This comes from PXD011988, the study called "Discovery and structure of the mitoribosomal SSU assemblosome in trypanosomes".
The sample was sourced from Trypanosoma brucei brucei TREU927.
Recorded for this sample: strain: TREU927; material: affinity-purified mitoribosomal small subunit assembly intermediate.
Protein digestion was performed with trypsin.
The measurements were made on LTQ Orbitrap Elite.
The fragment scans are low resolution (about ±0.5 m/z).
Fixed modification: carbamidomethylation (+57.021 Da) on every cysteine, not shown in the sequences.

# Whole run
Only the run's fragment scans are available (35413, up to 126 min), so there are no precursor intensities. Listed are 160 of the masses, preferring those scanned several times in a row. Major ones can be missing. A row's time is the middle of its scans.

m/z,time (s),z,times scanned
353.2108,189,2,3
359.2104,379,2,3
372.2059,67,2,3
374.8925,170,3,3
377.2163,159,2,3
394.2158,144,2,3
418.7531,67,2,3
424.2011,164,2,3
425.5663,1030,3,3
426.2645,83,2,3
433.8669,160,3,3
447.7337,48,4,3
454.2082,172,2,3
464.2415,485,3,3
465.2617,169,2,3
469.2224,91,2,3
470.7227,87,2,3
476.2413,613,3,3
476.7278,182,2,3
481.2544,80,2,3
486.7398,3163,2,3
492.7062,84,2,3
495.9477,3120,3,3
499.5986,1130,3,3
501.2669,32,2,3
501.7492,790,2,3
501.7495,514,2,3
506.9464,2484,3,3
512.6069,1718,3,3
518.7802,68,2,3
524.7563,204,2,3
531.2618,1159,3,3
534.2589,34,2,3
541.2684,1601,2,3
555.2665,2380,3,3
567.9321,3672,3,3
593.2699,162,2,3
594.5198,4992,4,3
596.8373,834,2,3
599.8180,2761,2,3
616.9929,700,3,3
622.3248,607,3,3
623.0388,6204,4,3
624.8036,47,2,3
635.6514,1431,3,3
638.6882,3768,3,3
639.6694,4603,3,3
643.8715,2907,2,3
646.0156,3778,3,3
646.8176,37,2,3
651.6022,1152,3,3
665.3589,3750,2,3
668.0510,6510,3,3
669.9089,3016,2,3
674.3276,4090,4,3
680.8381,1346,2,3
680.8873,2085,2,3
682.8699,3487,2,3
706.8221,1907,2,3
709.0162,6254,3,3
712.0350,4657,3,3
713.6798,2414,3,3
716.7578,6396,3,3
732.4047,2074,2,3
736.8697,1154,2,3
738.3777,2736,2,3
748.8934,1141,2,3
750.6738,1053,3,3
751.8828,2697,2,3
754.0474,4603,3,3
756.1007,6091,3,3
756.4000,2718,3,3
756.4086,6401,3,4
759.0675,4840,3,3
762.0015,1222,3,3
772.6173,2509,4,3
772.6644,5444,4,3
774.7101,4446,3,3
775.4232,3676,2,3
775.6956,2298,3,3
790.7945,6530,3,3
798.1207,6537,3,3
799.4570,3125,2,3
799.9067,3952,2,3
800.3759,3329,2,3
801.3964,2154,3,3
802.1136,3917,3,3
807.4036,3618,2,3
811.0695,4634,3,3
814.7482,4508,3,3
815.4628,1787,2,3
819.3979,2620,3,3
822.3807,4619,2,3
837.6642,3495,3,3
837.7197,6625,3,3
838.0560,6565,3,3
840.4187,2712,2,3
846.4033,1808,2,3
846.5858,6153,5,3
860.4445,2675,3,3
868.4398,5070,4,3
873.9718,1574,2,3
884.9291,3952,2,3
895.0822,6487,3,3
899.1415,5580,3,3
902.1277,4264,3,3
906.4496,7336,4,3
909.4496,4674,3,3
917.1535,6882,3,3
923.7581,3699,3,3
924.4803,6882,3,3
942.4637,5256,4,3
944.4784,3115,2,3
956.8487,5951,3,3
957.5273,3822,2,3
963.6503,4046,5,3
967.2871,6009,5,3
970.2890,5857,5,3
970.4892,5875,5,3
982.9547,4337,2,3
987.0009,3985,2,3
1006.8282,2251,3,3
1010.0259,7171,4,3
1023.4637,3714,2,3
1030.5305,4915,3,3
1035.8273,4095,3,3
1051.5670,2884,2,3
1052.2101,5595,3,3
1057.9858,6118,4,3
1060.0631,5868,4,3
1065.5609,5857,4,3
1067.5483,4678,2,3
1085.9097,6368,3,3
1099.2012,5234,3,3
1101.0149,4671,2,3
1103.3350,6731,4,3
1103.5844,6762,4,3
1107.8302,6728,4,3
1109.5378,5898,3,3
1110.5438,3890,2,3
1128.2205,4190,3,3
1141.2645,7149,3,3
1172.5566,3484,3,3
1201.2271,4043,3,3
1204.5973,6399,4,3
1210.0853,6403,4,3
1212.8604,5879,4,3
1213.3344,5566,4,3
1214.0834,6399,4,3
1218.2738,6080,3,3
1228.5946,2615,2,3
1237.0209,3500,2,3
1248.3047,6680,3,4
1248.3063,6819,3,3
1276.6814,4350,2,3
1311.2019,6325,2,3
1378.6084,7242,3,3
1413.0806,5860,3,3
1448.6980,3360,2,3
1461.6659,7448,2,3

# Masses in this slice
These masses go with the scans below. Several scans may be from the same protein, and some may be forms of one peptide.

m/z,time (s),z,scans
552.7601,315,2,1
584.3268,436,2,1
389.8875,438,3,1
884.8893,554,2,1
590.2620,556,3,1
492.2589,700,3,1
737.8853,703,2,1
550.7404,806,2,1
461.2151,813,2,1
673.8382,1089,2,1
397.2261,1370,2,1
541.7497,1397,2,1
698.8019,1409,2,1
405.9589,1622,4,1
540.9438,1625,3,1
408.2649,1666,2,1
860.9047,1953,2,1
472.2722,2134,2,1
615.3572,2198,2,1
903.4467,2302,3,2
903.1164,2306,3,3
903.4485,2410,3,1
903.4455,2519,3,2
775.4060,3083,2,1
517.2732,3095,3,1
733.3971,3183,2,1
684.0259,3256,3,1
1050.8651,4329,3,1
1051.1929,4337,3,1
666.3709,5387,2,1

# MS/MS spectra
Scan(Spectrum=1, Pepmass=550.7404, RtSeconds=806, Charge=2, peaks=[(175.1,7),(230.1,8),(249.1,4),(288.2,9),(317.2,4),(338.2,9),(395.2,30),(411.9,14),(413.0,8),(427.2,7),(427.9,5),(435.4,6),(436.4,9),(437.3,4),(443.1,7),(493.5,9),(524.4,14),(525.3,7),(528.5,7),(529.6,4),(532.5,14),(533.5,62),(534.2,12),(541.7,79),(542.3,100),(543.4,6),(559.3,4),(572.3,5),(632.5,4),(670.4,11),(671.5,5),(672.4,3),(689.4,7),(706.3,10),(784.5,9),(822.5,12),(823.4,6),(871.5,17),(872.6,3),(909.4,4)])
Putative peptide: DNSNQFGYR
Certainty: 0.99
Next best: -
Protein: RNA-editing substrate-binding complex 6 protein domain-containing protein (Tb06.4M18.600, Q584T3)
Labelled peaks: 542.3 -> y4+ | 541.7 -> precursor-H2O++ | 395.2 -> y3+ | 871.5 -> y7+ | 670.4 -> y5+ | 706.3 -> b6+ | 436.4 -> y7++ | 784.5 -> y6+ | 493.5 -> y8++ | 338.2 -> y2+ | 230.1 -> b2+ | 689.4 -> b6-NH3+ | 175.1 -> y1+ | 427.2 -> y7-H2O++ | 543.4 -> y4+ 13C | 671.5 -> y5+ 13C | 317.2 -> b3+ | 559.3 -> b5+ | 909.4 -> b8-NH3+ | 872.6 -> y7+ 13C

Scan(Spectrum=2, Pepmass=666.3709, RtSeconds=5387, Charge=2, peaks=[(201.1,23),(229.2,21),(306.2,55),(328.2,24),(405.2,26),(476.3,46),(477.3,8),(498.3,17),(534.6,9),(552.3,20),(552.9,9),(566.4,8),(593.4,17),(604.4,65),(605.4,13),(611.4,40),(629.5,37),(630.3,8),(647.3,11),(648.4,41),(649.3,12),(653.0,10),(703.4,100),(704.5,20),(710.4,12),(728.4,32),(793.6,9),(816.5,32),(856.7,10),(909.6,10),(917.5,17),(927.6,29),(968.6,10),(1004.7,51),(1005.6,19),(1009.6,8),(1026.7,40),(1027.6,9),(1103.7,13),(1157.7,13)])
Putative peptide: DIVSTLVQAVMR
Certainty: 0.99
Next best: -
Protein: RNA-editing substrate-binding complex 6 protein domain-containing protein (Tb06.4M18.600, Q584T3)
Labelled peaks: 703.4 -> y6+ | 604.4 -> y5+ | 306.2 -> y2+ | 1004.7 -> y9+ | 476.3 -> y4+ | 1026.7 -> b10+ | 611.4 -> b6-H2O+ | 629.5 -> b6+ | 816.5 -> y7+ | 728.4 -> b7+ | 927.6 -> b9+ | 405.2 -> y3+ | 328.2 -> b3+ | 201.1 -> a2+ | 229.2 -> b2+ | 704.5 -> y6+ 13C | 552.3 -> y10++ | 1005.6 -> y9+ 13C | 498.3 -> b5-H2O+ | 917.5 -> y8+ | 605.4 -> y5+ 13C | 1103.7 -> y10+ | 1157.7 -> b11+ | 710.4 -> b7-H2O+ | 856.7 -> b8+ | 909.6 -> b9-H2O+ | 1027.6 -> b10+ 13C | 1009.6 -> b10-NH3+ | 630.3 -> b6+ 13C | 477.3 -> y4+ 13C

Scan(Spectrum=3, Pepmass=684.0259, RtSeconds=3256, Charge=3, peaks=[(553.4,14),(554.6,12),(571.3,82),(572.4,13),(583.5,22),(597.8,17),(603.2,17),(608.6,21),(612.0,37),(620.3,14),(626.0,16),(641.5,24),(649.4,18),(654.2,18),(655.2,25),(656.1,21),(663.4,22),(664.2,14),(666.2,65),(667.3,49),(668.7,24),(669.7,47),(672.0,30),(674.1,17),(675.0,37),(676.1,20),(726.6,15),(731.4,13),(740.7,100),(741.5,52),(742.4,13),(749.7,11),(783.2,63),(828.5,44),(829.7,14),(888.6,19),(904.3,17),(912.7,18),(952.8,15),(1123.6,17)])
Putative peptide: KTTMENFLSAVSGIPQAQK
Certainty: 0.90
Next best: -
Protein: RNA-editing substrate-binding complex 6 protein domain-containing protein (Tb06.4M18.600, Q584T3)
Labelled peaks: 740.7 -> b14++ | 571.3 -> y5+ | 828.5 -> y8+ | 612.0 -> b11++ | 675.0 -> b13-H2O++ | 655.2 -> b12++ | 888.6 -> b17++ | 1123.6 -> b10+ | 952.8 -> b18++ or y18-H2O++ | 553.4 -> b10-H2O++ or y5-H2O+ | 829.7 -> y8+ 13C | 731.4 -> b14-H2O++ | 572.4 -> y5+ 13C

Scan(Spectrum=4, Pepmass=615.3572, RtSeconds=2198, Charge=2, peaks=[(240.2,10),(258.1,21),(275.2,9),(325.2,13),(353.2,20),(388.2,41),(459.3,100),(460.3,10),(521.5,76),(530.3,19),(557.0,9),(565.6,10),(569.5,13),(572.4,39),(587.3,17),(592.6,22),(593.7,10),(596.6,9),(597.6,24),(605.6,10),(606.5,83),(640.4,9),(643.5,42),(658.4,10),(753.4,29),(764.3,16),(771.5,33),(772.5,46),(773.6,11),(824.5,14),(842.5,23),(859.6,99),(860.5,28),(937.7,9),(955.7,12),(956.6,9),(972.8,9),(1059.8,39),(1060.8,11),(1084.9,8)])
Putative peptide: VASLSEALALQK
Certainty: 0.99
Next best: -
Protein: RNA-editing substrate-binding complex 6 protein domain-containing protein (Tb06.4M18.600, Q584T3)
Labelled peaks: 459.3 -> y4+ | 859.6 -> y8+ | 606.5 -> precursor-H2O++ | 521.5 -> y10-H2O++ | 772.5 -> y7+ | 643.5 -> y6+ | 388.2 -> y3+ | 1059.8 -> y10+ | 572.4 -> y5+ | 771.5 -> b8+ | 753.4 -> b8-H2O+ | 860.5 -> y8+ 13C | 842.5 -> b9+ | 258.1 -> b3+ | 530.3 -> y10++ | 587.3 -> b6+ | 824.5 -> b9-H2O+ | 955.7 -> b10+ | 773.6 -> y7+ 13C | 1060.8 -> y10+ 13C | 460.3 -> y4+ 13C | 658.4 -> b7+ | 240.2 -> b3-H2O+ | 557.0 -> y11-H2O++ | 275.2 -> y2+ | 640.4 -> b7-H2O+ | 956.6 -> b10+ 13C

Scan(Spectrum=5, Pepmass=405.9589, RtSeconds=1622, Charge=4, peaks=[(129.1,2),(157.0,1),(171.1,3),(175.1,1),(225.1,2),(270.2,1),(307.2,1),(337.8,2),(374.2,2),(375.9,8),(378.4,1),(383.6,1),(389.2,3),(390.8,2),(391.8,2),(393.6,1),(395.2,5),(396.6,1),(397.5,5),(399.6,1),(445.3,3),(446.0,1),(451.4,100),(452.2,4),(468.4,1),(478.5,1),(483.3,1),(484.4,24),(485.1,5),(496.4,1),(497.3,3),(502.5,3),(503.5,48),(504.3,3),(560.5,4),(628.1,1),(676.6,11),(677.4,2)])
Putative peptide: LGVPEDHSFHLVDR
Certainty: 0.99
Next best: -
Protein: RNA-editing substrate-binding complex 6 protein domain-containing protein (Tb06.4M18.600, Q584T3)
Labelled peaks: 451.4 -> y11+++ | 503.5 -> y13+++ | 484.4 -> y12+++ or y4-H2O+ | 676.6 -> y11++ | 560.5 -> b10++ | 171.1 -> b2+ | 389.2 -> y3+ | 502.5 -> y4+

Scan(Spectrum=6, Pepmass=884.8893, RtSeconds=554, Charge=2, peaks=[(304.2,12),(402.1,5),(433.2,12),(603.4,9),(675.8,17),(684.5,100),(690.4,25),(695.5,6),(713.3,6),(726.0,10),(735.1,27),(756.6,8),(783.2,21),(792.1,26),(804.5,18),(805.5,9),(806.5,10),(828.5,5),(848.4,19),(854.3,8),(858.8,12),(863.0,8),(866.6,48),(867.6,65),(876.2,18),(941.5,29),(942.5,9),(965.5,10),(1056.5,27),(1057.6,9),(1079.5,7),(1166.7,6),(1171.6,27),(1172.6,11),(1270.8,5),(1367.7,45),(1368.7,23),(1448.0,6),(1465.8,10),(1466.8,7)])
Putative peptide: GENTPVDDHNSGIEER
Certainty: 0.99
Next best: -
Protein: RNA-editing substrate-binding complex 6 protein domain-containing protein (Tb06.4M18.600, Q584T3)
Labelled peaks: 684.5 -> y12++ | 1367.7 -> y12+ | 941.5 -> y8+ | 735.1 -> y13++ | 1171.6 -> y10+ | 1056.5 -> y9+ | 792.1 -> y14++ | 690.4 -> y6+ | 1368.7 -> y12+ 13C | 876.2 -> precursor-H2O++ | 804.5 -> y7+ | 304.2 -> y2+ | 433.2 -> y3+ | 1172.6 -> y10+ 13C | 726.0 -> y13-H2O++ | 965.5 -> b9+ | 603.4 -> y5+ | 805.5 -> y7+ 13C | 1057.6 -> y9+ 13C | 942.5 -> y8+ 13C | 1079.5 -> b10+ | 1166.7 -> b11+ | 713.3 -> b7+ | 695.5 -> b7-H2O+ | 1270.8 -> y11+ | 402.1 -> b4+ | 828.5 -> b8+

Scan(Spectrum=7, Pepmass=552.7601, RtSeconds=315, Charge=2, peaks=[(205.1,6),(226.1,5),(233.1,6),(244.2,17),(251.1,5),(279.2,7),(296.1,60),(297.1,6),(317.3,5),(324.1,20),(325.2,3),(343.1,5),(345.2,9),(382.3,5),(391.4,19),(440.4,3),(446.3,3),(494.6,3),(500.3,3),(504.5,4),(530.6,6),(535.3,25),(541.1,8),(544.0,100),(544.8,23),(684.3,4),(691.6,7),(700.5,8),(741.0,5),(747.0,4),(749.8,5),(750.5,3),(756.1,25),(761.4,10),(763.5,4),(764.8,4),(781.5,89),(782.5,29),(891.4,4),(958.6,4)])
Putative peptide: CYPHTEGIK
Certainty: 0.99
Next best: -
Protein: RNA-editing substrate-binding complex 6 protein domain-containing protein (Tb06.4M18.600, Q584T3)
Labelled peaks: 544.0 -> precursor-H2O++ | 781.5 -> y7+ | 296.1 -> a2+ | 782.5 -> y7+ 13C | 324.1 -> b2+ | 391.4 -> y7++ | 317.3 -> y3+ | 684.3 -> y6+ | 958.6 -> b8+ | 763.5 -> y7-H2O+ | 446.3 -> y4+

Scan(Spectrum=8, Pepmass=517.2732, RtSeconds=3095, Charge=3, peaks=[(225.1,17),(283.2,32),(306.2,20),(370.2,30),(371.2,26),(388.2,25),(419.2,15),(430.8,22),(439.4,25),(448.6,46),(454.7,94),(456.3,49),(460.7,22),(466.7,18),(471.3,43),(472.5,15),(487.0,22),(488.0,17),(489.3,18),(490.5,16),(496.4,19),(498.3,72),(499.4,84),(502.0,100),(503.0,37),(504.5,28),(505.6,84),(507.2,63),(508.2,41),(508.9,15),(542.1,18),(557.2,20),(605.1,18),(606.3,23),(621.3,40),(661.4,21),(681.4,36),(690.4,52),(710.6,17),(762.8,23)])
Putative peptide: VAPFADAASVTTIMR
Certainty: 0.90
Next best: -
Protein: RNA-editing substrate-binding complex 6 protein domain-containing protein (Tb06.4M18.600, Q584T3)
Labelled peaks: 690.4 -> y13++ | 456.3 -> b10-H2O++ | 621.3 -> y5+ | 306.2 -> y2+ | 419.2 -> y3+

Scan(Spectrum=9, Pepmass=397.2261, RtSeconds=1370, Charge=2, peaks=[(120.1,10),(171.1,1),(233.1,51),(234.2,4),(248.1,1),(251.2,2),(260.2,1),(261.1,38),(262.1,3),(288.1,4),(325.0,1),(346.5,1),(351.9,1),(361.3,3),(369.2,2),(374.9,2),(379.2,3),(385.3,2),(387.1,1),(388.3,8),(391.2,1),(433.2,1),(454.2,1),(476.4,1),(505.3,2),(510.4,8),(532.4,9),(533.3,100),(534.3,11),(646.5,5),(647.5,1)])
Putative peptide: FLGDLTK
Certainty: 0.99
Next best: -
Protein: RNA-editing substrate-binding complex 6 protein domain-containing protein (Tb06.4M18.600, Q584T3)
Labelled peaks: 533.3 -> y5+ | 233.1 -> a2+ | 261.1 -> b2+ | 534.3 -> y5+ 13C | 388.3 -> precursor-H2O++ | 646.5 -> y6+ | 361.3 -> y3+ | 433.2 -> b4+

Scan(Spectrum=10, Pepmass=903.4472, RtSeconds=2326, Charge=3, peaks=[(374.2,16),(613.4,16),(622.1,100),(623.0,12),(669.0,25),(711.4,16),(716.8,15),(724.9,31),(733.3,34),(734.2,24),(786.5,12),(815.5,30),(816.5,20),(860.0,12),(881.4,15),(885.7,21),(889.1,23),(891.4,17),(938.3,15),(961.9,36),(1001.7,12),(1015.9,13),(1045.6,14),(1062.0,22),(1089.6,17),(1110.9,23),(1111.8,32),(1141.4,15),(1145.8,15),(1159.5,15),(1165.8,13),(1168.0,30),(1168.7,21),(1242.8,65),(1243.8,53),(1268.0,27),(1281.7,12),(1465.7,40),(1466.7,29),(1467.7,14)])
Putative peptide: IALENAHSSNAGN[Deamidated]GEPGSSVSQILAQR
Certainty: 0.45
Next best: IALEN[Deamidated]AHSSNAGNGEPGSSVSQILAQR (0.15); IALENAHSSN[Deamidated]AGNGEPGSSVSQILAQR (0.05); IALENAHSSNAGNGEPGSSVSQILAQR at M+1 (0.05); something unlisted (0.30)
Protein: RNA-editing substrate-binding complex 6 protein domain-containing protein (Tb06.4M18.600, Q584T3), if the peptide is right
Labelled peaks, taking the likeliest candidate: 622.1 -> y12++ | 1242.8 -> y12+ | 1243.8 -> y12+ 13C | 1111.8 -> b23++ | 724.9 -> b15-H2O++ | 1168.0 -> b24++ | 815.5 -> y7+ | 1268.0 -> b26++ | 889.1 -> b19-H2O++ | 816.5 -> y7+ 13C | 374.2 -> y3+ | 711.4 -> y6-NH3+ | 1145.8 -> y11+ | 1141.4 -> y23++ | 1165.8 -> b12+ | 1001.7 -> y9+

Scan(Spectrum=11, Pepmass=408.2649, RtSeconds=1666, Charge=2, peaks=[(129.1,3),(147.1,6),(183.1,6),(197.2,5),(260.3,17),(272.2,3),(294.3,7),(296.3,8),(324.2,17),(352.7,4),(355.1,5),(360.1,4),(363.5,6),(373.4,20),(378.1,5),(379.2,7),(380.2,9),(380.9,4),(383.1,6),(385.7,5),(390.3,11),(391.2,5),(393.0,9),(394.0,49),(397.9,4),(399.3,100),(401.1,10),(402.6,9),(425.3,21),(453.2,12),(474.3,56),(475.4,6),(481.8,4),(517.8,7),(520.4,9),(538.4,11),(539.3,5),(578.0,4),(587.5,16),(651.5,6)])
Putative peptide: EVITLLK
Certainty: 0.95
Next best: -
Protein: RNA-editing substrate-binding complex 6 protein domain-containing protein (Tb06.4M18.600, Q584T3)
Labelled peaks: 399.3 -> precursor-H2O++ | 474.3 -> y4+ | 425.3 -> b4-H2O+ | 373.4 -> y3+ | 260.3 -> y2+ | 324.2 -> b3-H2O+ | 587.5 -> y5+ | 538.4 -> b5-H2O+ | 294.3 -> y5++ | 147.1 -> y1+ | 651.5 -> b6-H2O+ | 475.4 -> y4+ 13C | 539.3 -> b5-H2O+ 13C | 129.1 -> y1-H2O+

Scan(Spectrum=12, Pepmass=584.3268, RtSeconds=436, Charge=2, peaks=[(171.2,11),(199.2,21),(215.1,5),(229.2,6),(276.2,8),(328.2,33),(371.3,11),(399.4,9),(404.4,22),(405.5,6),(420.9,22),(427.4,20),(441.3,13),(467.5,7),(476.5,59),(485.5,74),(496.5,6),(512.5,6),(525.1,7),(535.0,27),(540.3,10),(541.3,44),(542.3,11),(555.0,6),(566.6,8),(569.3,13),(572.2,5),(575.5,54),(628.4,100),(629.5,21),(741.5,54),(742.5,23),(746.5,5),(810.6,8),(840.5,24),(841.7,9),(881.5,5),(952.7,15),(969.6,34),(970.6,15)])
Putative peptide: VVEVLSHQTR
Certainty: 0.99
Next best: -
Protein: RNA-editing substrate-binding complex 6 protein domain-containing protein (Tb06.4M18.600, Q584T3)
Labelled peaks: 628.4 -> y5+ | 485.5 -> y8++ | 476.5 -> y8-H2O++ | 575.5 -> precursor-H2O++ | 741.5 -> y6+ | 541.3 -> y4+ | 969.6 -> y8+ | 328.2 -> b3+ | 535.0 -> y9++ | 840.5 -> y7+ | 742.5 -> y6+ 13C | 404.4 -> y3+ | 420.9 -> y7++ | 199.2 -> b2+ | 629.5 -> y5+ 13C | 427.4 -> b4+ | 970.6 -> y8+ 13C | 542.3 -> y4+ 13C | 371.3 -> y6++ | 171.2 -> a2+ | 540.3 -> b5+ | 399.4 -> a4+ | 841.7 -> y7+ 13C | 276.2 -> y2+ | 405.5 -> y3+ 13C | 512.5 -> a5+ | 746.5 -> b7-H2O+

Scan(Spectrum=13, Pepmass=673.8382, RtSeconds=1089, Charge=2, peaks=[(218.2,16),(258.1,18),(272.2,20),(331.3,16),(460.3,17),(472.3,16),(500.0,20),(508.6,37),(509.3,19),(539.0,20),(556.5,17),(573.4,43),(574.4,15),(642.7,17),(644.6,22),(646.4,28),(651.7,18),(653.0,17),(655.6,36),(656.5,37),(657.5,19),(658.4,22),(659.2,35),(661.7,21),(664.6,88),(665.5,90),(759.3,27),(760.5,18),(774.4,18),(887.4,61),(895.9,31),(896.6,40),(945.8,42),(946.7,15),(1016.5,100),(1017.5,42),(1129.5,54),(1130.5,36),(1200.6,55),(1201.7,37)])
Putative peptide: RDEATWQEIAK
Certainty: 0.99
Next best: -
Protein: RNA-editing substrate-binding complex 6 protein domain-containing protein (Tb06.4M18.600, Q584T3)
Labelled peaks: 1016.5 -> b8+ | 664.6 -> precursor-H2O++ | 887.4 -> b7+ | 1200.6 -> b10+ | 1129.5 -> b9+ | 573.4 -> b5+ | 1017.5 -> b8+ 13C | 1201.7 -> b10+ 13C | 1130.5 -> b9+ 13C | 759.3 -> b6+ | 272.2 -> b2+ | 774.4 -> y6+ | 460.3 -> y4+ | 331.3 -> y3+ | 472.3 -> b4+ | 218.2 -> y2+ | 574.4 -> b5+ 13C

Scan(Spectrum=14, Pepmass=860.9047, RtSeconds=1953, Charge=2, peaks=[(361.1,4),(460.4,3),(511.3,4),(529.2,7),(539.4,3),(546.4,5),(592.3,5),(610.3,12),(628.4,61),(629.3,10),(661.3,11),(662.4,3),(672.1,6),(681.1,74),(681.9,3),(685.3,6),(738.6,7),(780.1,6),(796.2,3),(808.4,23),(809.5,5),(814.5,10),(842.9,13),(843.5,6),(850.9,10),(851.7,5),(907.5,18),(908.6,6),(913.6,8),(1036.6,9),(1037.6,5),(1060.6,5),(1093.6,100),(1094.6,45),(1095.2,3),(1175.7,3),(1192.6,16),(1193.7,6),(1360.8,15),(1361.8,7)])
Putative peptide: GSTDPAVGEVFDEQAAK
Certainty: 0.99
Next best: -
Protein: RNA-editing substrate-binding complex 6 protein domain-containing protein (Tb06.4M18.600, Q584T3)
Labelled peaks: 1093.6 -> y10+ | 681.1 -> y13++ | 628.4 -> b7+ | 1094.6 -> y10+ 13C | 808.4 -> y7+ | 907.5 -> y8+ | 1192.6 -> y11+ | 1360.8 -> y13+ | 610.3 -> b7-H2O+ | 661.3 -> y6+ | 814.5 -> b9+ | 629.3 -> b7+ 13C | 1036.6 -> y9+ | 913.6 -> b10+ | 738.6 -> y14++ | 1361.8 -> y13+ 13C | 1193.7 -> y11+ 13C | 908.6 -> y8+ 13C | 780.1 -> y15-H2O++ | 685.3 -> b8+ | 1060.6 -> b11+ | 1037.6 -> y9+ 13C | 809.5 -> y7+ 13C | 546.4 -> y5+ | 361.1 -> b4+ | 511.3 -> b6-H2O+ | 662.4 -> y6+ 13C

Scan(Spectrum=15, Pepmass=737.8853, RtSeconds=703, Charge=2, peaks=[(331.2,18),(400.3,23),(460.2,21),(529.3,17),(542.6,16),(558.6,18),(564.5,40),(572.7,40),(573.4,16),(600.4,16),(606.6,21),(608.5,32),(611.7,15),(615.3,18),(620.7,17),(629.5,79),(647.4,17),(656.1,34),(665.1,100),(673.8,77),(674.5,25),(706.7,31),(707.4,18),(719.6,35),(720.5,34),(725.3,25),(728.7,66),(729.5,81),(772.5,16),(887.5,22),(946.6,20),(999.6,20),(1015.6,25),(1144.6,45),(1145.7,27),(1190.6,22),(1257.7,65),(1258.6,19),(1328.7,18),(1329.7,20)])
Against scan 13, the neutral mass is about 128.09 Da heavier. The peaks in common include scan 13's y3+. Shifted by that mass: that scan's b2+ to 400.3 (b3+ here), b4+ to 600.4 (b5+ here), b6+ to 887.5 (b7+ here), b7+ to 1015.6 (b8+ here), b8+ to 1144.6 (b9+ here).
Putative peptide: KRDEATWQEIAK
Certainty: 0.99
Next best: -
Protein: RNA-editing substrate-binding complex 6 protein domain-containing protein (Tb06.4M18.600, Q584T3)
Labelled peaks: 665.1 -> b11++ or y11-H2O++ | 629.5 -> b10++ | 673.8 -> y11++ | 728.7 -> precursor-H2O++ | 1257.7 -> b10+ | 1144.6 -> b9+ | 1145.7 -> b9+ 13C | 1015.6 -> b8+ | 400.3 -> b3+ | 887.5 -> b7+ | 1190.6 -> y10+ | 946.6 -> y8+ | 1329.7 -> y11-NH3+ | 1258.6 -> b10+ 13C | 331.2 -> y3+ | 1328.7 -> b11+ | 529.3 -> b4+ | 600.4 -> b5+

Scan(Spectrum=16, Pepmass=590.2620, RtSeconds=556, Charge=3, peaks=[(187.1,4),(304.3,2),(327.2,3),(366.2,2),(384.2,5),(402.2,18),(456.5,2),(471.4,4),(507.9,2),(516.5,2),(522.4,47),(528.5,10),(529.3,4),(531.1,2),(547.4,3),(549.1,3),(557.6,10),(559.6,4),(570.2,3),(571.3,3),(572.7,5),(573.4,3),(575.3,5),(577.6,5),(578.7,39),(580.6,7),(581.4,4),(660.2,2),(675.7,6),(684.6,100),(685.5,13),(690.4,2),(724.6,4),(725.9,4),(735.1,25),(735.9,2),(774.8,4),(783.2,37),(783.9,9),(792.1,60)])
The same neutral mass as scan 6, in a different charge state and at about the same time. Recurring here: scan 6's b4+, y6+, y12++, y13++ and y14++.
Putative peptide: GENTPVDDHNSGIEER
Certainty: 0.90
Next best: -
Protein: RNA-editing substrate-binding complex 6 protein domain-containing protein (Tb06.4M18.600, Q584T3)
Labelled peaks: 684.6 -> y12++ | 792.1 -> y14++ | 735.1 -> y13++ | 402.2 -> b4+ | 528.5 -> y14+++ or y9++ | 384.2 -> b4-H2O+ | 187.1 -> b2+ | 690.4 -> y6+

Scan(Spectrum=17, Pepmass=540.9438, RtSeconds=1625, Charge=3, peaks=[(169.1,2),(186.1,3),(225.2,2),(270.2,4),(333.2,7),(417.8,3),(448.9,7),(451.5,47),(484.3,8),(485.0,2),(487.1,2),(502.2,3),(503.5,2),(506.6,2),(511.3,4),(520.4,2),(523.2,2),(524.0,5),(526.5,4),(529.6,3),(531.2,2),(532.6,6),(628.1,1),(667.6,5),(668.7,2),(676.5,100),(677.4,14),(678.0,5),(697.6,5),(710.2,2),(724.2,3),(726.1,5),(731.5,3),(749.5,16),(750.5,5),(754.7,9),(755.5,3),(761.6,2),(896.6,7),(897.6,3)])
The same neutral mass as scan 5, in a different charge state and at about the same time. The peaks in common include scan 5's y4+, y11++ and y11+++.
Putative peptide: LGVPEDHSFHLVDR
Certainty: 0.95
Next best: -
Protein: RNA-editing substrate-binding complex 6 protein domain-containing protein (Tb06.4M18.600, Q584T3)
Labelled peaks: 676.5 -> y11++ | 451.5 -> y11+++ | 754.7 -> y13++ | 726.1 -> y12++ | 270.2 -> b3+ | 502.2 -> y4+

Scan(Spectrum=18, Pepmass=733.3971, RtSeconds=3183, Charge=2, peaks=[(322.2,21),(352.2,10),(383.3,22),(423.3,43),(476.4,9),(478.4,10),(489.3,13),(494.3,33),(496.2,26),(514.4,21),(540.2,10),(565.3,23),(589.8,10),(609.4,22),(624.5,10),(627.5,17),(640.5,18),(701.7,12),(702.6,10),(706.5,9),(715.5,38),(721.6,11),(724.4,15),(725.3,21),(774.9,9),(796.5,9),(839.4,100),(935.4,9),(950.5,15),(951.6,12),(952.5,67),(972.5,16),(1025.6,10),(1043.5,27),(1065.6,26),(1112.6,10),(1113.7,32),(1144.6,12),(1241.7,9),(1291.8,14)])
Putative peptide: SVTLLLNCAATFR
Certainty: 0.99
Next best: -
Protein: RNA-editing substrate-binding complex 6 protein domain-containing protein (Tb06.4M18.600, Q584T3)
Labelled peaks: 839.4 -> y7+ | 952.5 -> y8+ | 423.3 -> y3+ | 494.3 -> y4+ | 1043.5 -> b10+ | 1065.6 -> y9+ | 496.2 -> b5-H2O+ | 565.3 -> y5+ | 609.4 -> b6-H2O+ | 383.3 -> b4-H2O+ | 514.4 -> b5+ | 725.3 -> y6+ | 322.2 -> y2+ | 640.5 -> y11++ | 627.5 -> b6+ | 972.5 -> b9+ | 1291.8 -> b12+ | 1144.6 -> b11+ | 1025.6 -> b10-H2O+ | 589.8 -> y10++ | 935.4 -> y8-NH3+

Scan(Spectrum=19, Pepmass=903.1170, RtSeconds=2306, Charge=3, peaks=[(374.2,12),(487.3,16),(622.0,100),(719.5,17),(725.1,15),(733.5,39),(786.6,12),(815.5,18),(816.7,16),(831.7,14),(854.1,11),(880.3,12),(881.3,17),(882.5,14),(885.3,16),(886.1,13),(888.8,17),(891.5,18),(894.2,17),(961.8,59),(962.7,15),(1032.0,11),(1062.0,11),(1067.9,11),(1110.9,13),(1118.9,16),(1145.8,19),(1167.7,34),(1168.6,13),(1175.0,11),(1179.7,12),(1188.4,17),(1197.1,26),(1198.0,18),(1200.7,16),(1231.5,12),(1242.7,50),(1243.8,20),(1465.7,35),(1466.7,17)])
Putative peptide: IALENAHSSNAGNGEPGSSVSQILAQR
Certainty: 0.60
Next best: something unlisted (0.40)
Protein: RNA-editing substrate-binding complex 6 protein domain-containing protein (Tb06.4M18.600, Q584T3), if the peptide is right
Labelled peaks: 622.0 -> y12++ | 1242.7 -> y12+ | 733.5 -> b15++ | 1465.7 -> b15+ | 1167.7 -> b24++ | 1243.8 -> y12+ 13C | 1145.8 -> y11+ | 815.5 -> y7+ | 1466.7 -> b15+ 13C | 487.3 -> y4+ | 374.2 -> y3+ | 854.1 -> b18++

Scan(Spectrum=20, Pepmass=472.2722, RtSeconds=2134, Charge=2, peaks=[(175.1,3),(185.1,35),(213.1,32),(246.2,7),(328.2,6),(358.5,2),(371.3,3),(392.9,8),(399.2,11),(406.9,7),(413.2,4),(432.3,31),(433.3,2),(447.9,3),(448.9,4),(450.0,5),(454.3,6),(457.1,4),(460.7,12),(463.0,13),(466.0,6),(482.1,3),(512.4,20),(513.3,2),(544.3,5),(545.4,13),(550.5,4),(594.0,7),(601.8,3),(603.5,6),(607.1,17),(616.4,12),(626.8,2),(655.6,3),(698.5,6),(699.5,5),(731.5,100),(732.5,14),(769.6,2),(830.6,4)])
Putative peptide: LVDALWAR
Certainty: 0.99
Next best: -
Protein: RNA-editing substrate-binding complex 6 protein domain-containing protein (Tb06.4M18.600, Q584T3)
Labelled peaks: 731.5 -> y6+ | 185.1 -> a2+ | 213.1 -> b2+ | 432.3 -> y3+ | 512.4 -> b5+ | 732.5 -> y6+ 13C | 545.4 -> y4+ | 463.0 -> precursor-H2O++ | 616.4 -> y5+ | 399.2 -> b4+ | 246.2 -> y2+ | 328.2 -> b3+ | 698.5 -> b6+ | 830.6 -> y7+ | 175.1 -> y1+ | 769.6 -> b7+ | 513.3 -> b5+ 13C | 433.3 -> y3+ 13C

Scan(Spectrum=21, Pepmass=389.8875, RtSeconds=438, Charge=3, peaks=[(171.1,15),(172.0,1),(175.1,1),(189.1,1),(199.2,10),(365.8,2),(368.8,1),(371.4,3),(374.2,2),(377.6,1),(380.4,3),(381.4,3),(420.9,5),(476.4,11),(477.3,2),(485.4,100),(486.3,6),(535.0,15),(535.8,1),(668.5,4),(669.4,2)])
Same neutral mass as scan 12, at another charge and at about the same time. The peaks in common include scan 12's b2+, y6++, y7++, y8++ and y9++.
Putative peptide: VVEVLSHQTR
Certainty: 0.99
Next best: -
Protein: RNA-editing substrate-binding complex 6 protein domain-containing protein (Tb06.4M18.600, Q584T3)
Labelled peaks: 485.4 -> y8++ | 171.1 -> a2+ | 535.0 -> y9++ | 476.4 -> y8-H2O++ | 199.2 -> b2+ | 420.9 -> y7++ | 371.4 -> y6++

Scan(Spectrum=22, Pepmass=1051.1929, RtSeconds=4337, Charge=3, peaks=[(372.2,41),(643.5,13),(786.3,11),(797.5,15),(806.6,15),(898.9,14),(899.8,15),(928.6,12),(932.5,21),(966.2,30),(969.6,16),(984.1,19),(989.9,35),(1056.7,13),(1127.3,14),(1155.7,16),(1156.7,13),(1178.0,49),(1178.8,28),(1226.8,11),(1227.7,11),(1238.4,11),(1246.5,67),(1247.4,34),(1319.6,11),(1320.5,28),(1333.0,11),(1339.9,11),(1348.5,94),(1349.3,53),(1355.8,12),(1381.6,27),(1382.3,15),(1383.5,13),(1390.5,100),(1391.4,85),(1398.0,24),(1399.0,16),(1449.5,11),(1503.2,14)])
Putative peptide: AIATVGFHTDEQ[Deamidated]IGELLEAVSYYRDPQK
Certainty: 0.35
Next best: something unlisted (0.65)
Protein: RNA-editing substrate-binding complex 6 protein domain-containing protein (Tb06.4M18.600, Q584T3), if the peptide is right
Labelled peaks: 1390.5 -> b25++ | 1348.5 -> y23++ | 1246.5 -> y21++ or b23-H2O++ | 1178.0 -> y20++ | 372.2 -> y3+ | 989.9 -> y26+++ | 966.2 -> y25+++ | 1320.5 -> y22++ | 1155.7 -> y9+ | 969.6 -> y7+ | 797.5 -> b8+ | 806.6 -> y6+ | 1503.2 -> b27++ | 1056.7 -> y8+ | 643.5 -> y5+ | 1156.7 -> y9+ 13C | 1355.8 -> y11+ | 1339.9 -> y23-H2O++ | 1226.8 -> y10+ | 786.3 -> b15++

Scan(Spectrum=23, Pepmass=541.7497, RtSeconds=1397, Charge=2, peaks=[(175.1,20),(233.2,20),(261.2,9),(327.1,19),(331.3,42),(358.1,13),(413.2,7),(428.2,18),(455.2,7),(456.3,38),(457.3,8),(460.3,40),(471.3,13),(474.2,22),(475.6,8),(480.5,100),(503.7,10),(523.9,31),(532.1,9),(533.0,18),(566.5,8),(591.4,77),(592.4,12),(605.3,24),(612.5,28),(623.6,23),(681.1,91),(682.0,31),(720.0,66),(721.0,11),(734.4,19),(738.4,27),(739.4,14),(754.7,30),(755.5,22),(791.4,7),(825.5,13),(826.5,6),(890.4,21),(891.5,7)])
Putative peptide: EGASFMEGVR
Certainty: 0.99
Next best: -
Protein: RNA-editing substrate-binding complex 6 protein domain-containing protein (Tb06.4M18.600, Q584T3)
Labelled peaks: 591.4 -> y5+ | 331.3 -> y3+ | 460.3 -> y4+ | 738.4 -> y6+ | 605.3 -> b6-H2O+ | 474.2 -> b5-H2O+ | 890.4 -> b9-H2O+ | 175.1 -> y1+ | 734.4 -> b7-H2O+ | 533.0 -> precursor-H2O++ | 739.4 -> y6+ 13C | 825.5 -> y7+ | 592.4 -> y5+ 13C | 891.5 -> b9-H2O+ 13C | 791.4 -> b8-H2O+ | 413.2 -> y7++ | 826.5 -> y7+ 13C

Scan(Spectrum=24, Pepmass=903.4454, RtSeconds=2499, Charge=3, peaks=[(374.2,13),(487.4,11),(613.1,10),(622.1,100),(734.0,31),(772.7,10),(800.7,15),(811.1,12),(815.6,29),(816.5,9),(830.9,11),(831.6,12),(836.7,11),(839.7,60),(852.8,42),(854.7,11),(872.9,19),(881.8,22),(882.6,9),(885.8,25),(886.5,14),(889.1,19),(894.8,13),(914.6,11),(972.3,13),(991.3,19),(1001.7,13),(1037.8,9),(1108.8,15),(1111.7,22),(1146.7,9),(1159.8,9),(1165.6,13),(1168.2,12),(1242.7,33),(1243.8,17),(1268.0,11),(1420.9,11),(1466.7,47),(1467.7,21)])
Putative peptide: IALENAHSSNAGN[Deamidated]GEPGSSVSQILAQR
Certainty: 0.90
Next best: -
Protein: RNA-editing substrate-binding complex 6 protein domain-containing protein (Tb06.4M18.600, Q584T3)
Labelled peaks: 622.1 -> y12++ | 1466.7 -> b15+ | 1242.7 -> y12+ | 734.0 -> b15++ | 815.6 -> y7+ | 1111.7 -> b23++ | 1467.7 -> b15+ 13C | 889.1 -> b19-H2O++ | 991.3 -> b21++ | 1243.8 -> y12+ 13C | 1108.8 -> b11+ | 1001.7 -> y9+ | 1165.6 -> b12+ | 374.2 -> y3+ | 1168.2 -> b24++ | 811.1 -> b17++ | 487.4 -> y4+ | 854.7 -> b18++ | 1268.0 -> b26++ | 914.6 -> y8+ | 772.7 -> y15++ | 816.5 -> y7+ 13C | 1037.8 -> b10+

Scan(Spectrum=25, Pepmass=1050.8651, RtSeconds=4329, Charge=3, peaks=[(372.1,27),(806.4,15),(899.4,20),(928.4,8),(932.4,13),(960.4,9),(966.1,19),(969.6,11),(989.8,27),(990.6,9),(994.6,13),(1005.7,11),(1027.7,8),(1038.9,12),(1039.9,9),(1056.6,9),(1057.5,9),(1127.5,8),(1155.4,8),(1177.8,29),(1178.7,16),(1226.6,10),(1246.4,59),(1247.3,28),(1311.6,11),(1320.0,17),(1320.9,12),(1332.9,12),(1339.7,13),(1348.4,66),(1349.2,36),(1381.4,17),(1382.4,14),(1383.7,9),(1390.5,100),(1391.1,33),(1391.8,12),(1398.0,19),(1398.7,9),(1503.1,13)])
Putative peptide: AIATVGFHTDEQIGELLEAVSYYRDPQK
Certainty: 0.99
Next best: -
Protein: RNA-editing substrate-binding complex 6 protein domain-containing protein (Tb06.4M18.600, Q584T3)
Labelled peaks: 1390.5 -> b25++ | 1348.4 -> y23++ | 1246.4 -> y21++ | 1177.8 -> y20++ | 989.8 -> y26+++ or b19-H2O++ | 372.1 -> y3+ | 899.4 -> y23+++ | 966.1 -> y25+++ | 1398.0 -> y24++ | 1320.0 -> y22++ | 1381.4 -> b25-H2O++ | 806.4 -> y6+ | 1503.1 -> b27++ | 1332.9 -> b24++ | 969.6 -> y7+ | 1226.6 -> y10+ | 1056.6 -> y8+ | 1383.7 -> b13+ | 1127.5 -> y19++ | 1155.4 -> y9+

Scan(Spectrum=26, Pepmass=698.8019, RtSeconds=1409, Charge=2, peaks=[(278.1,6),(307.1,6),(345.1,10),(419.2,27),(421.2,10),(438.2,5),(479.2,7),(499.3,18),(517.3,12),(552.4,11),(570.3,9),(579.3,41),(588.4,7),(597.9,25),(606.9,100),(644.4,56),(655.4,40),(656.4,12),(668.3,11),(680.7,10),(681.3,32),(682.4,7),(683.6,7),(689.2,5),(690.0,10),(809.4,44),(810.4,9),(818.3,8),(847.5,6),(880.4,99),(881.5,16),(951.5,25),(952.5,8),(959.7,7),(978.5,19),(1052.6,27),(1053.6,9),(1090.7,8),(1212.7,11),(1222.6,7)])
Putative peptide: AICTAADDCPFR
Certainty: 0.99
Next best: -
Protein: RNA-editing substrate-binding complex 6 protein domain-containing protein (Tb06.4M18.600, Q584T3)
Labelled peaks: 606.9 -> y10++ | 880.4 -> y7+ | 809.4 -> y6+ | 579.3 -> y4+ | 419.2 -> y3+ | 1052.6 -> y9+ | 951.5 -> y8+ | 597.9 -> y10-H2O++ | 978.5 -> b9+ | 499.3 -> b5-H2O+ | 881.5 -> y7+ 13C | 517.3 -> b5+ | 1212.7 -> y10+ | 690.0 -> precursor-H2O++ | 345.1 -> b3+ | 570.3 -> b6-H2O+ | 1053.6 -> y9+ 13C | 810.4 -> y6+ 13C | 952.5 -> y8+ 13C | 818.3 -> b8+ | 588.4 -> b6+ | 1222.6 -> b11+

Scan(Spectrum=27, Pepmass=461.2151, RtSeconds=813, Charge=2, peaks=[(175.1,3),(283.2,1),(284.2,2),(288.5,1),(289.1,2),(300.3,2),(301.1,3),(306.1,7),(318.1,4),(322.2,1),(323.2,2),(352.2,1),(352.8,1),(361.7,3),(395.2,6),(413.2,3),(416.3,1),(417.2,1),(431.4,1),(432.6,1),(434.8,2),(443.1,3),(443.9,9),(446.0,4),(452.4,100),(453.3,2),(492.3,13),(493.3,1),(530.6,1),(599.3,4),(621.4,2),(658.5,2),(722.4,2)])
Putative peptide: QATEWMR
Certainty: 0.99
Next best: -
Protein: RNA-editing substrate-binding complex 6 protein domain-containing protein (Tb06.4M18.600, Q584T3)
Labelled peaks: 452.4 -> precursor-H2O++ | 492.3 -> y3+ | 306.1 -> y2+ | 599.3 -> b5-NH3+ | 175.1 -> y1+ | 301.1 -> b3+ | 413.2 -> b4-NH3+ | 361.7 -> y5++ | 621.4 -> y4+ | 722.4 -> y5+ | 284.2 -> b3-NH3+ | 493.3 -> y3+ 13C

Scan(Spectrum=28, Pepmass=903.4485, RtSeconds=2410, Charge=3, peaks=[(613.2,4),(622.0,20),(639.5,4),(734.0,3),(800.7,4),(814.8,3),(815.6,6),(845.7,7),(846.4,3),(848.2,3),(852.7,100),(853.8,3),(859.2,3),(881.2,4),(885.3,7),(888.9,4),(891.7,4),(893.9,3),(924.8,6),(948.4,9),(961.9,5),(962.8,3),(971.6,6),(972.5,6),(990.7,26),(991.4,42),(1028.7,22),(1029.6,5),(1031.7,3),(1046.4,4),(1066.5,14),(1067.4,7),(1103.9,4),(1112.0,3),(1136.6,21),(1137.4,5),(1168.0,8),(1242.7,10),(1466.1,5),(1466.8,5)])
Putative peptide: none found

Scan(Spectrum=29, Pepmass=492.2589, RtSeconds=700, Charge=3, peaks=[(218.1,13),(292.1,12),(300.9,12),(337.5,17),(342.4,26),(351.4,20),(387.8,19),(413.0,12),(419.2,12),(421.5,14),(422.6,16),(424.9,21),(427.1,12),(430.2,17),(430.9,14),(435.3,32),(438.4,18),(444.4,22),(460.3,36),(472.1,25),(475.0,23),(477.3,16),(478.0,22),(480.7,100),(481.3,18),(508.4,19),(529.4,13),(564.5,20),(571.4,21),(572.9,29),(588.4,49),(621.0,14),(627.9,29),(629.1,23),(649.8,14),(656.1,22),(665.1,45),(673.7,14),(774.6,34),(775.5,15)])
Relative to scan 13, the neutral mass is about 128.09 Da heavier. The peaks in common include that scan's y2+, y4+ and y6+.
Putative peptide: KRDEATWQEIAK
Certainty: 0.99
Next best: -
Protein: RNA-editing substrate-binding complex 6 protein domain-containing protein (Tb06.4M18.600, Q584T3)
Labelled peaks: 588.4 -> y5+ | 665.1 -> b11++ | 460.3 -> y4+ | 774.6 -> y6+ | 435.3 -> b7-H2O++ | 572.9 -> b9++ | 342.4 -> b6-H2O++ | 444.4 -> b7++ | 351.4 -> b6++ | 387.8 -> y6++ | 508.4 -> b8++ | 438.4 -> y7++ | 775.5 -> y6+ 13C | 529.4 -> b4+ | 218.1 -> y2+ | 300.9 -> b5++

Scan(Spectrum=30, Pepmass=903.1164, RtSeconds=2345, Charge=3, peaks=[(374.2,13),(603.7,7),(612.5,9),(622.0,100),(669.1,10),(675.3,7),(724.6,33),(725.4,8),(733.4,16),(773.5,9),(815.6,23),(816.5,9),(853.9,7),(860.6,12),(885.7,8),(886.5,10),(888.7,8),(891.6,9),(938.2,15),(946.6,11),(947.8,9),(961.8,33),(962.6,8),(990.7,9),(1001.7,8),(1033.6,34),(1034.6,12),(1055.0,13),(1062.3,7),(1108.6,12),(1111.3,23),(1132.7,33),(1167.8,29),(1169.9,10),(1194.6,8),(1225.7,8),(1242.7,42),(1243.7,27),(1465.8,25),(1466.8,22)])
Compared with scan 24, the neutral mass is about 0.99 Da lighter. The peaks in common include scan 24's b11+, b23++, b24++, y3+, y7+, y9+, y12+ and y12++.
Putative peptide: IALENAHSSNAGNGEPGSSVSQILAQR
Certainty: 0.90
Next best: -
Protein: RNA-editing substrate-binding complex 6 protein domain-containing protein (Tb06.4M18.600, Q584T3)
Labelled peaks: 622.0 -> y12++ | 1242.7 -> y12+ | 724.6 -> b15-H2O++ | 1167.8 -> b24++ | 1243.7 -> y12+ 13C | 1465.8 -> b15+ | 815.6 -> y7+ | 1111.3 -> b23++ | 1466.8 -> b15+ 13C | 733.4 -> b15++ | 938.2 -> b20-H2O++ | 374.2 -> y3+ | 1055.0 -> b22++ | 1108.6 -> b11+ | 669.1 -> b14++ | 612.5 -> b6+ | 816.5 -> y7+ 13C | 990.7 -> b21++ | 1225.7 -> y12-NH3+ | 1001.7 -> y9+ | 888.7 -> b19-H2O++ | 853.9 -> b18++

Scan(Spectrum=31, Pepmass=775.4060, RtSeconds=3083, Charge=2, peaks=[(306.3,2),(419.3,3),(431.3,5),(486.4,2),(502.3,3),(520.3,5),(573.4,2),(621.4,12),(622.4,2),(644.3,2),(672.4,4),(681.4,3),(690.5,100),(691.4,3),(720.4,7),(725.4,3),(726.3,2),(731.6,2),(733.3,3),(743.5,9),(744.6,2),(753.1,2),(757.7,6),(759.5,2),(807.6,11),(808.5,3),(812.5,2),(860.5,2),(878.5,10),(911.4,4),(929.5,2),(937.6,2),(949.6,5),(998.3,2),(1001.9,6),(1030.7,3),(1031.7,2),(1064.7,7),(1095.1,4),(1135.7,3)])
The same neutral mass as scan 8, in a different charge state and at about the same time. The peaks in common include that scan's y2+, y3+, y5+ and y13++.
Putative peptide: VAPFADAASVTTIMR
Certainty: 0.99
Next best: -
Protein: RNA-editing substrate-binding complex 6 protein domain-containing protein (Tb06.4M18.600, Q584T3)
Labelled peaks: 690.5 -> y13++ | 621.4 -> y5+ | 807.6 -> y7+ | 878.5 -> y8+ | 743.5 -> b8+ | 720.4 -> y6+ | 1064.7 -> y10+ | 520.3 -> y4+ | 949.6 -> y9+ | 672.4 -> b7+ | 1135.7 -> y11+ | 808.5 -> y7+ 13C | 1030.7 -> b11+ | 419.3 -> y3+ | 502.3 -> y4-H2O+ | 929.5 -> b10+ | 622.4 -> y5+ 13C | 486.4 -> b5+ | 306.3 -> y2+ | 744.6 -> b8+ 13C | 860.5 -> y8-H2O+ | 812.5 -> b9-H2O+ | 1031.7 -> b11+ 13C

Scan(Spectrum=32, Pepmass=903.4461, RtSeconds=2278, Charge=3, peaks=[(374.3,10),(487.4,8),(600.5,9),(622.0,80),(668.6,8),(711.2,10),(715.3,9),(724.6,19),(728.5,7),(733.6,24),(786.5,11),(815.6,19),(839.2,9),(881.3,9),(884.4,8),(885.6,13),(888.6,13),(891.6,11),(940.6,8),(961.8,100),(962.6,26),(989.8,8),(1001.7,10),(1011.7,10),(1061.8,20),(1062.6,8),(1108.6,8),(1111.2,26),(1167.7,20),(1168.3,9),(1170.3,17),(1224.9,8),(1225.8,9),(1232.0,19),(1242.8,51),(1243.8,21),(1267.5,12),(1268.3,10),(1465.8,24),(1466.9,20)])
The same precursor as scan 24, but 4 min earlier. Recurring here: scan 24's b11+, b24++, y3+, y4+, y7+, y9+, y12+ and y12++.
Putative peptide: IALENAHSSNAGN[Deamidated]GEPGSSVSQILAQR
Certainty: 0.60
Next best: IALENAHSSNAGNGEPGSSVSQILAQR at M+1 (0.10); something unlisted (0.30)
The 1 Da shift has two readings: isotope or deamidation.
Protein: RNA-editing substrate-binding complex 6 protein domain-containing protein (Tb06.4M18.600, Q584T3), if the peptide is right
Labelled peaks, taking the likeliest candidate: 622.0 -> y12++ | 1242.8 -> y12+ | 1243.8 -> y12+ 13C | 815.6 -> y7+ | 1267.5 -> b26++ | 1001.7 -> y9+ | 374.3 -> y3+ | 1168.3 -> b24++ | 600.5 -> y5+ | 715.3 -> y14++ | 1225.8 -> y12-NH3+ | 1108.6 -> b11+ | 487.4 -> y4+ | 884.4 -> y18-H2O++ | 728.5 -> y6+

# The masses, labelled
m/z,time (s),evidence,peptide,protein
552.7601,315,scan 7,CYPHTEGIK,Tb06.4M18.600
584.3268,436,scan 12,VVEVLSHQTR,Tb06.4M18.600
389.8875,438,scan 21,VVEVLSHQTR,Tb06.4M18.600
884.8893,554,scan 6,GENTPVDDHNSGIEER,Tb06.4M18.600
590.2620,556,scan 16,GENTPVDDHNSGIEER,Tb06.4M18.600
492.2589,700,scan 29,KRDEATWQEIAK,Tb06.4M18.600
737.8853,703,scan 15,KRDEATWQEIAK,Tb06.4M18.600
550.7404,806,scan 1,DNSNQFGYR,Tb06.4M18.600
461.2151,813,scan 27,QATEWMR,Tb06.4M18.600
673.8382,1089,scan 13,RDEATWQEIAK,Tb06.4M18.600
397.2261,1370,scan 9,FLGDLTK,Tb06.4M18.600
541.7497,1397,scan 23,EGASFMEGVR,Tb06.4M18.600
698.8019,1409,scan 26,AICTAADDCPFR,Tb06.4M18.600
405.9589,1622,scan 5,LGVPEDHSFHLVDR,Tb06.4M18.600
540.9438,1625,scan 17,LGVPEDHSFHLVDR,Tb06.4M18.600
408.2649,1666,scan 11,EVITLLK,Tb06.4M18.600
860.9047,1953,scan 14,GSTDPAVGEVFDEQAAK,Tb06.4M18.600
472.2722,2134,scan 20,LVDALWAR,Tb06.4M18.600
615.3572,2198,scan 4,VASLSEALALQK,Tb06.4M18.600
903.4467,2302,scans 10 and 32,IALENAHSSNAGN[Deamidated]GEPGSSVSQILAQR (uncertain),"Tb06.4M18.600, if the peptide is right"
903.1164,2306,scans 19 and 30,IALENAHSSNAGNGEPGSSVSQILAQR,Tb06.4M18.600
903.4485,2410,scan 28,unlabelled,-
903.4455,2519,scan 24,IALENAHSSNAGN[Deamidated]GEPGSSVSQILAQR,Tb06.4M18.600
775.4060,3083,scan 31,VAPFADAASVTTIMR,Tb06.4M18.600
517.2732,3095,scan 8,VAPFADAASVTTIMR,Tb06.4M18.600
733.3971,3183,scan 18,SVTLLLNCAATFR,Tb06.4M18.600
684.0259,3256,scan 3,KTTMENFLSAVSGIPQAQK,Tb06.4M18.600
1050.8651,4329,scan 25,AIATVGFHTDEQIGELLEAVSYYRDPQK,Tb06.4M18.600
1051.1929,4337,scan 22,AIATVGFHTDEQ[Deamidated]IGELLEAVSYYRDPQK (only a guess),"Tb06.4M18.600, if the peptide is right"
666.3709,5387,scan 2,DIVSTLVQAVMR,Tb06.4M18.600

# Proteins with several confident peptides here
- Scans 1, 2, 3, 4, 5, 6, 7, 8, 9, 11, 12, 13, 14, 15, 16, 17, 18, 20, 21, 23, 24, 25, 26, 27, 29, 30 and 31: 21 peptides of RNA-editing substrate-binding complex 6 protein domain-containing protein (Tb06.4M18.600, Q584T3). These scans cover residues 216-224, 253-269, 312-340, 442-453, 470-476, 481-522, 535-542, 546-560, 572-583, 595-606, 631-646, 653-659, 662-688, 707-718 and 737-775 of its 775 residues. Scans 10, 19, 22 and 32 may belong here too.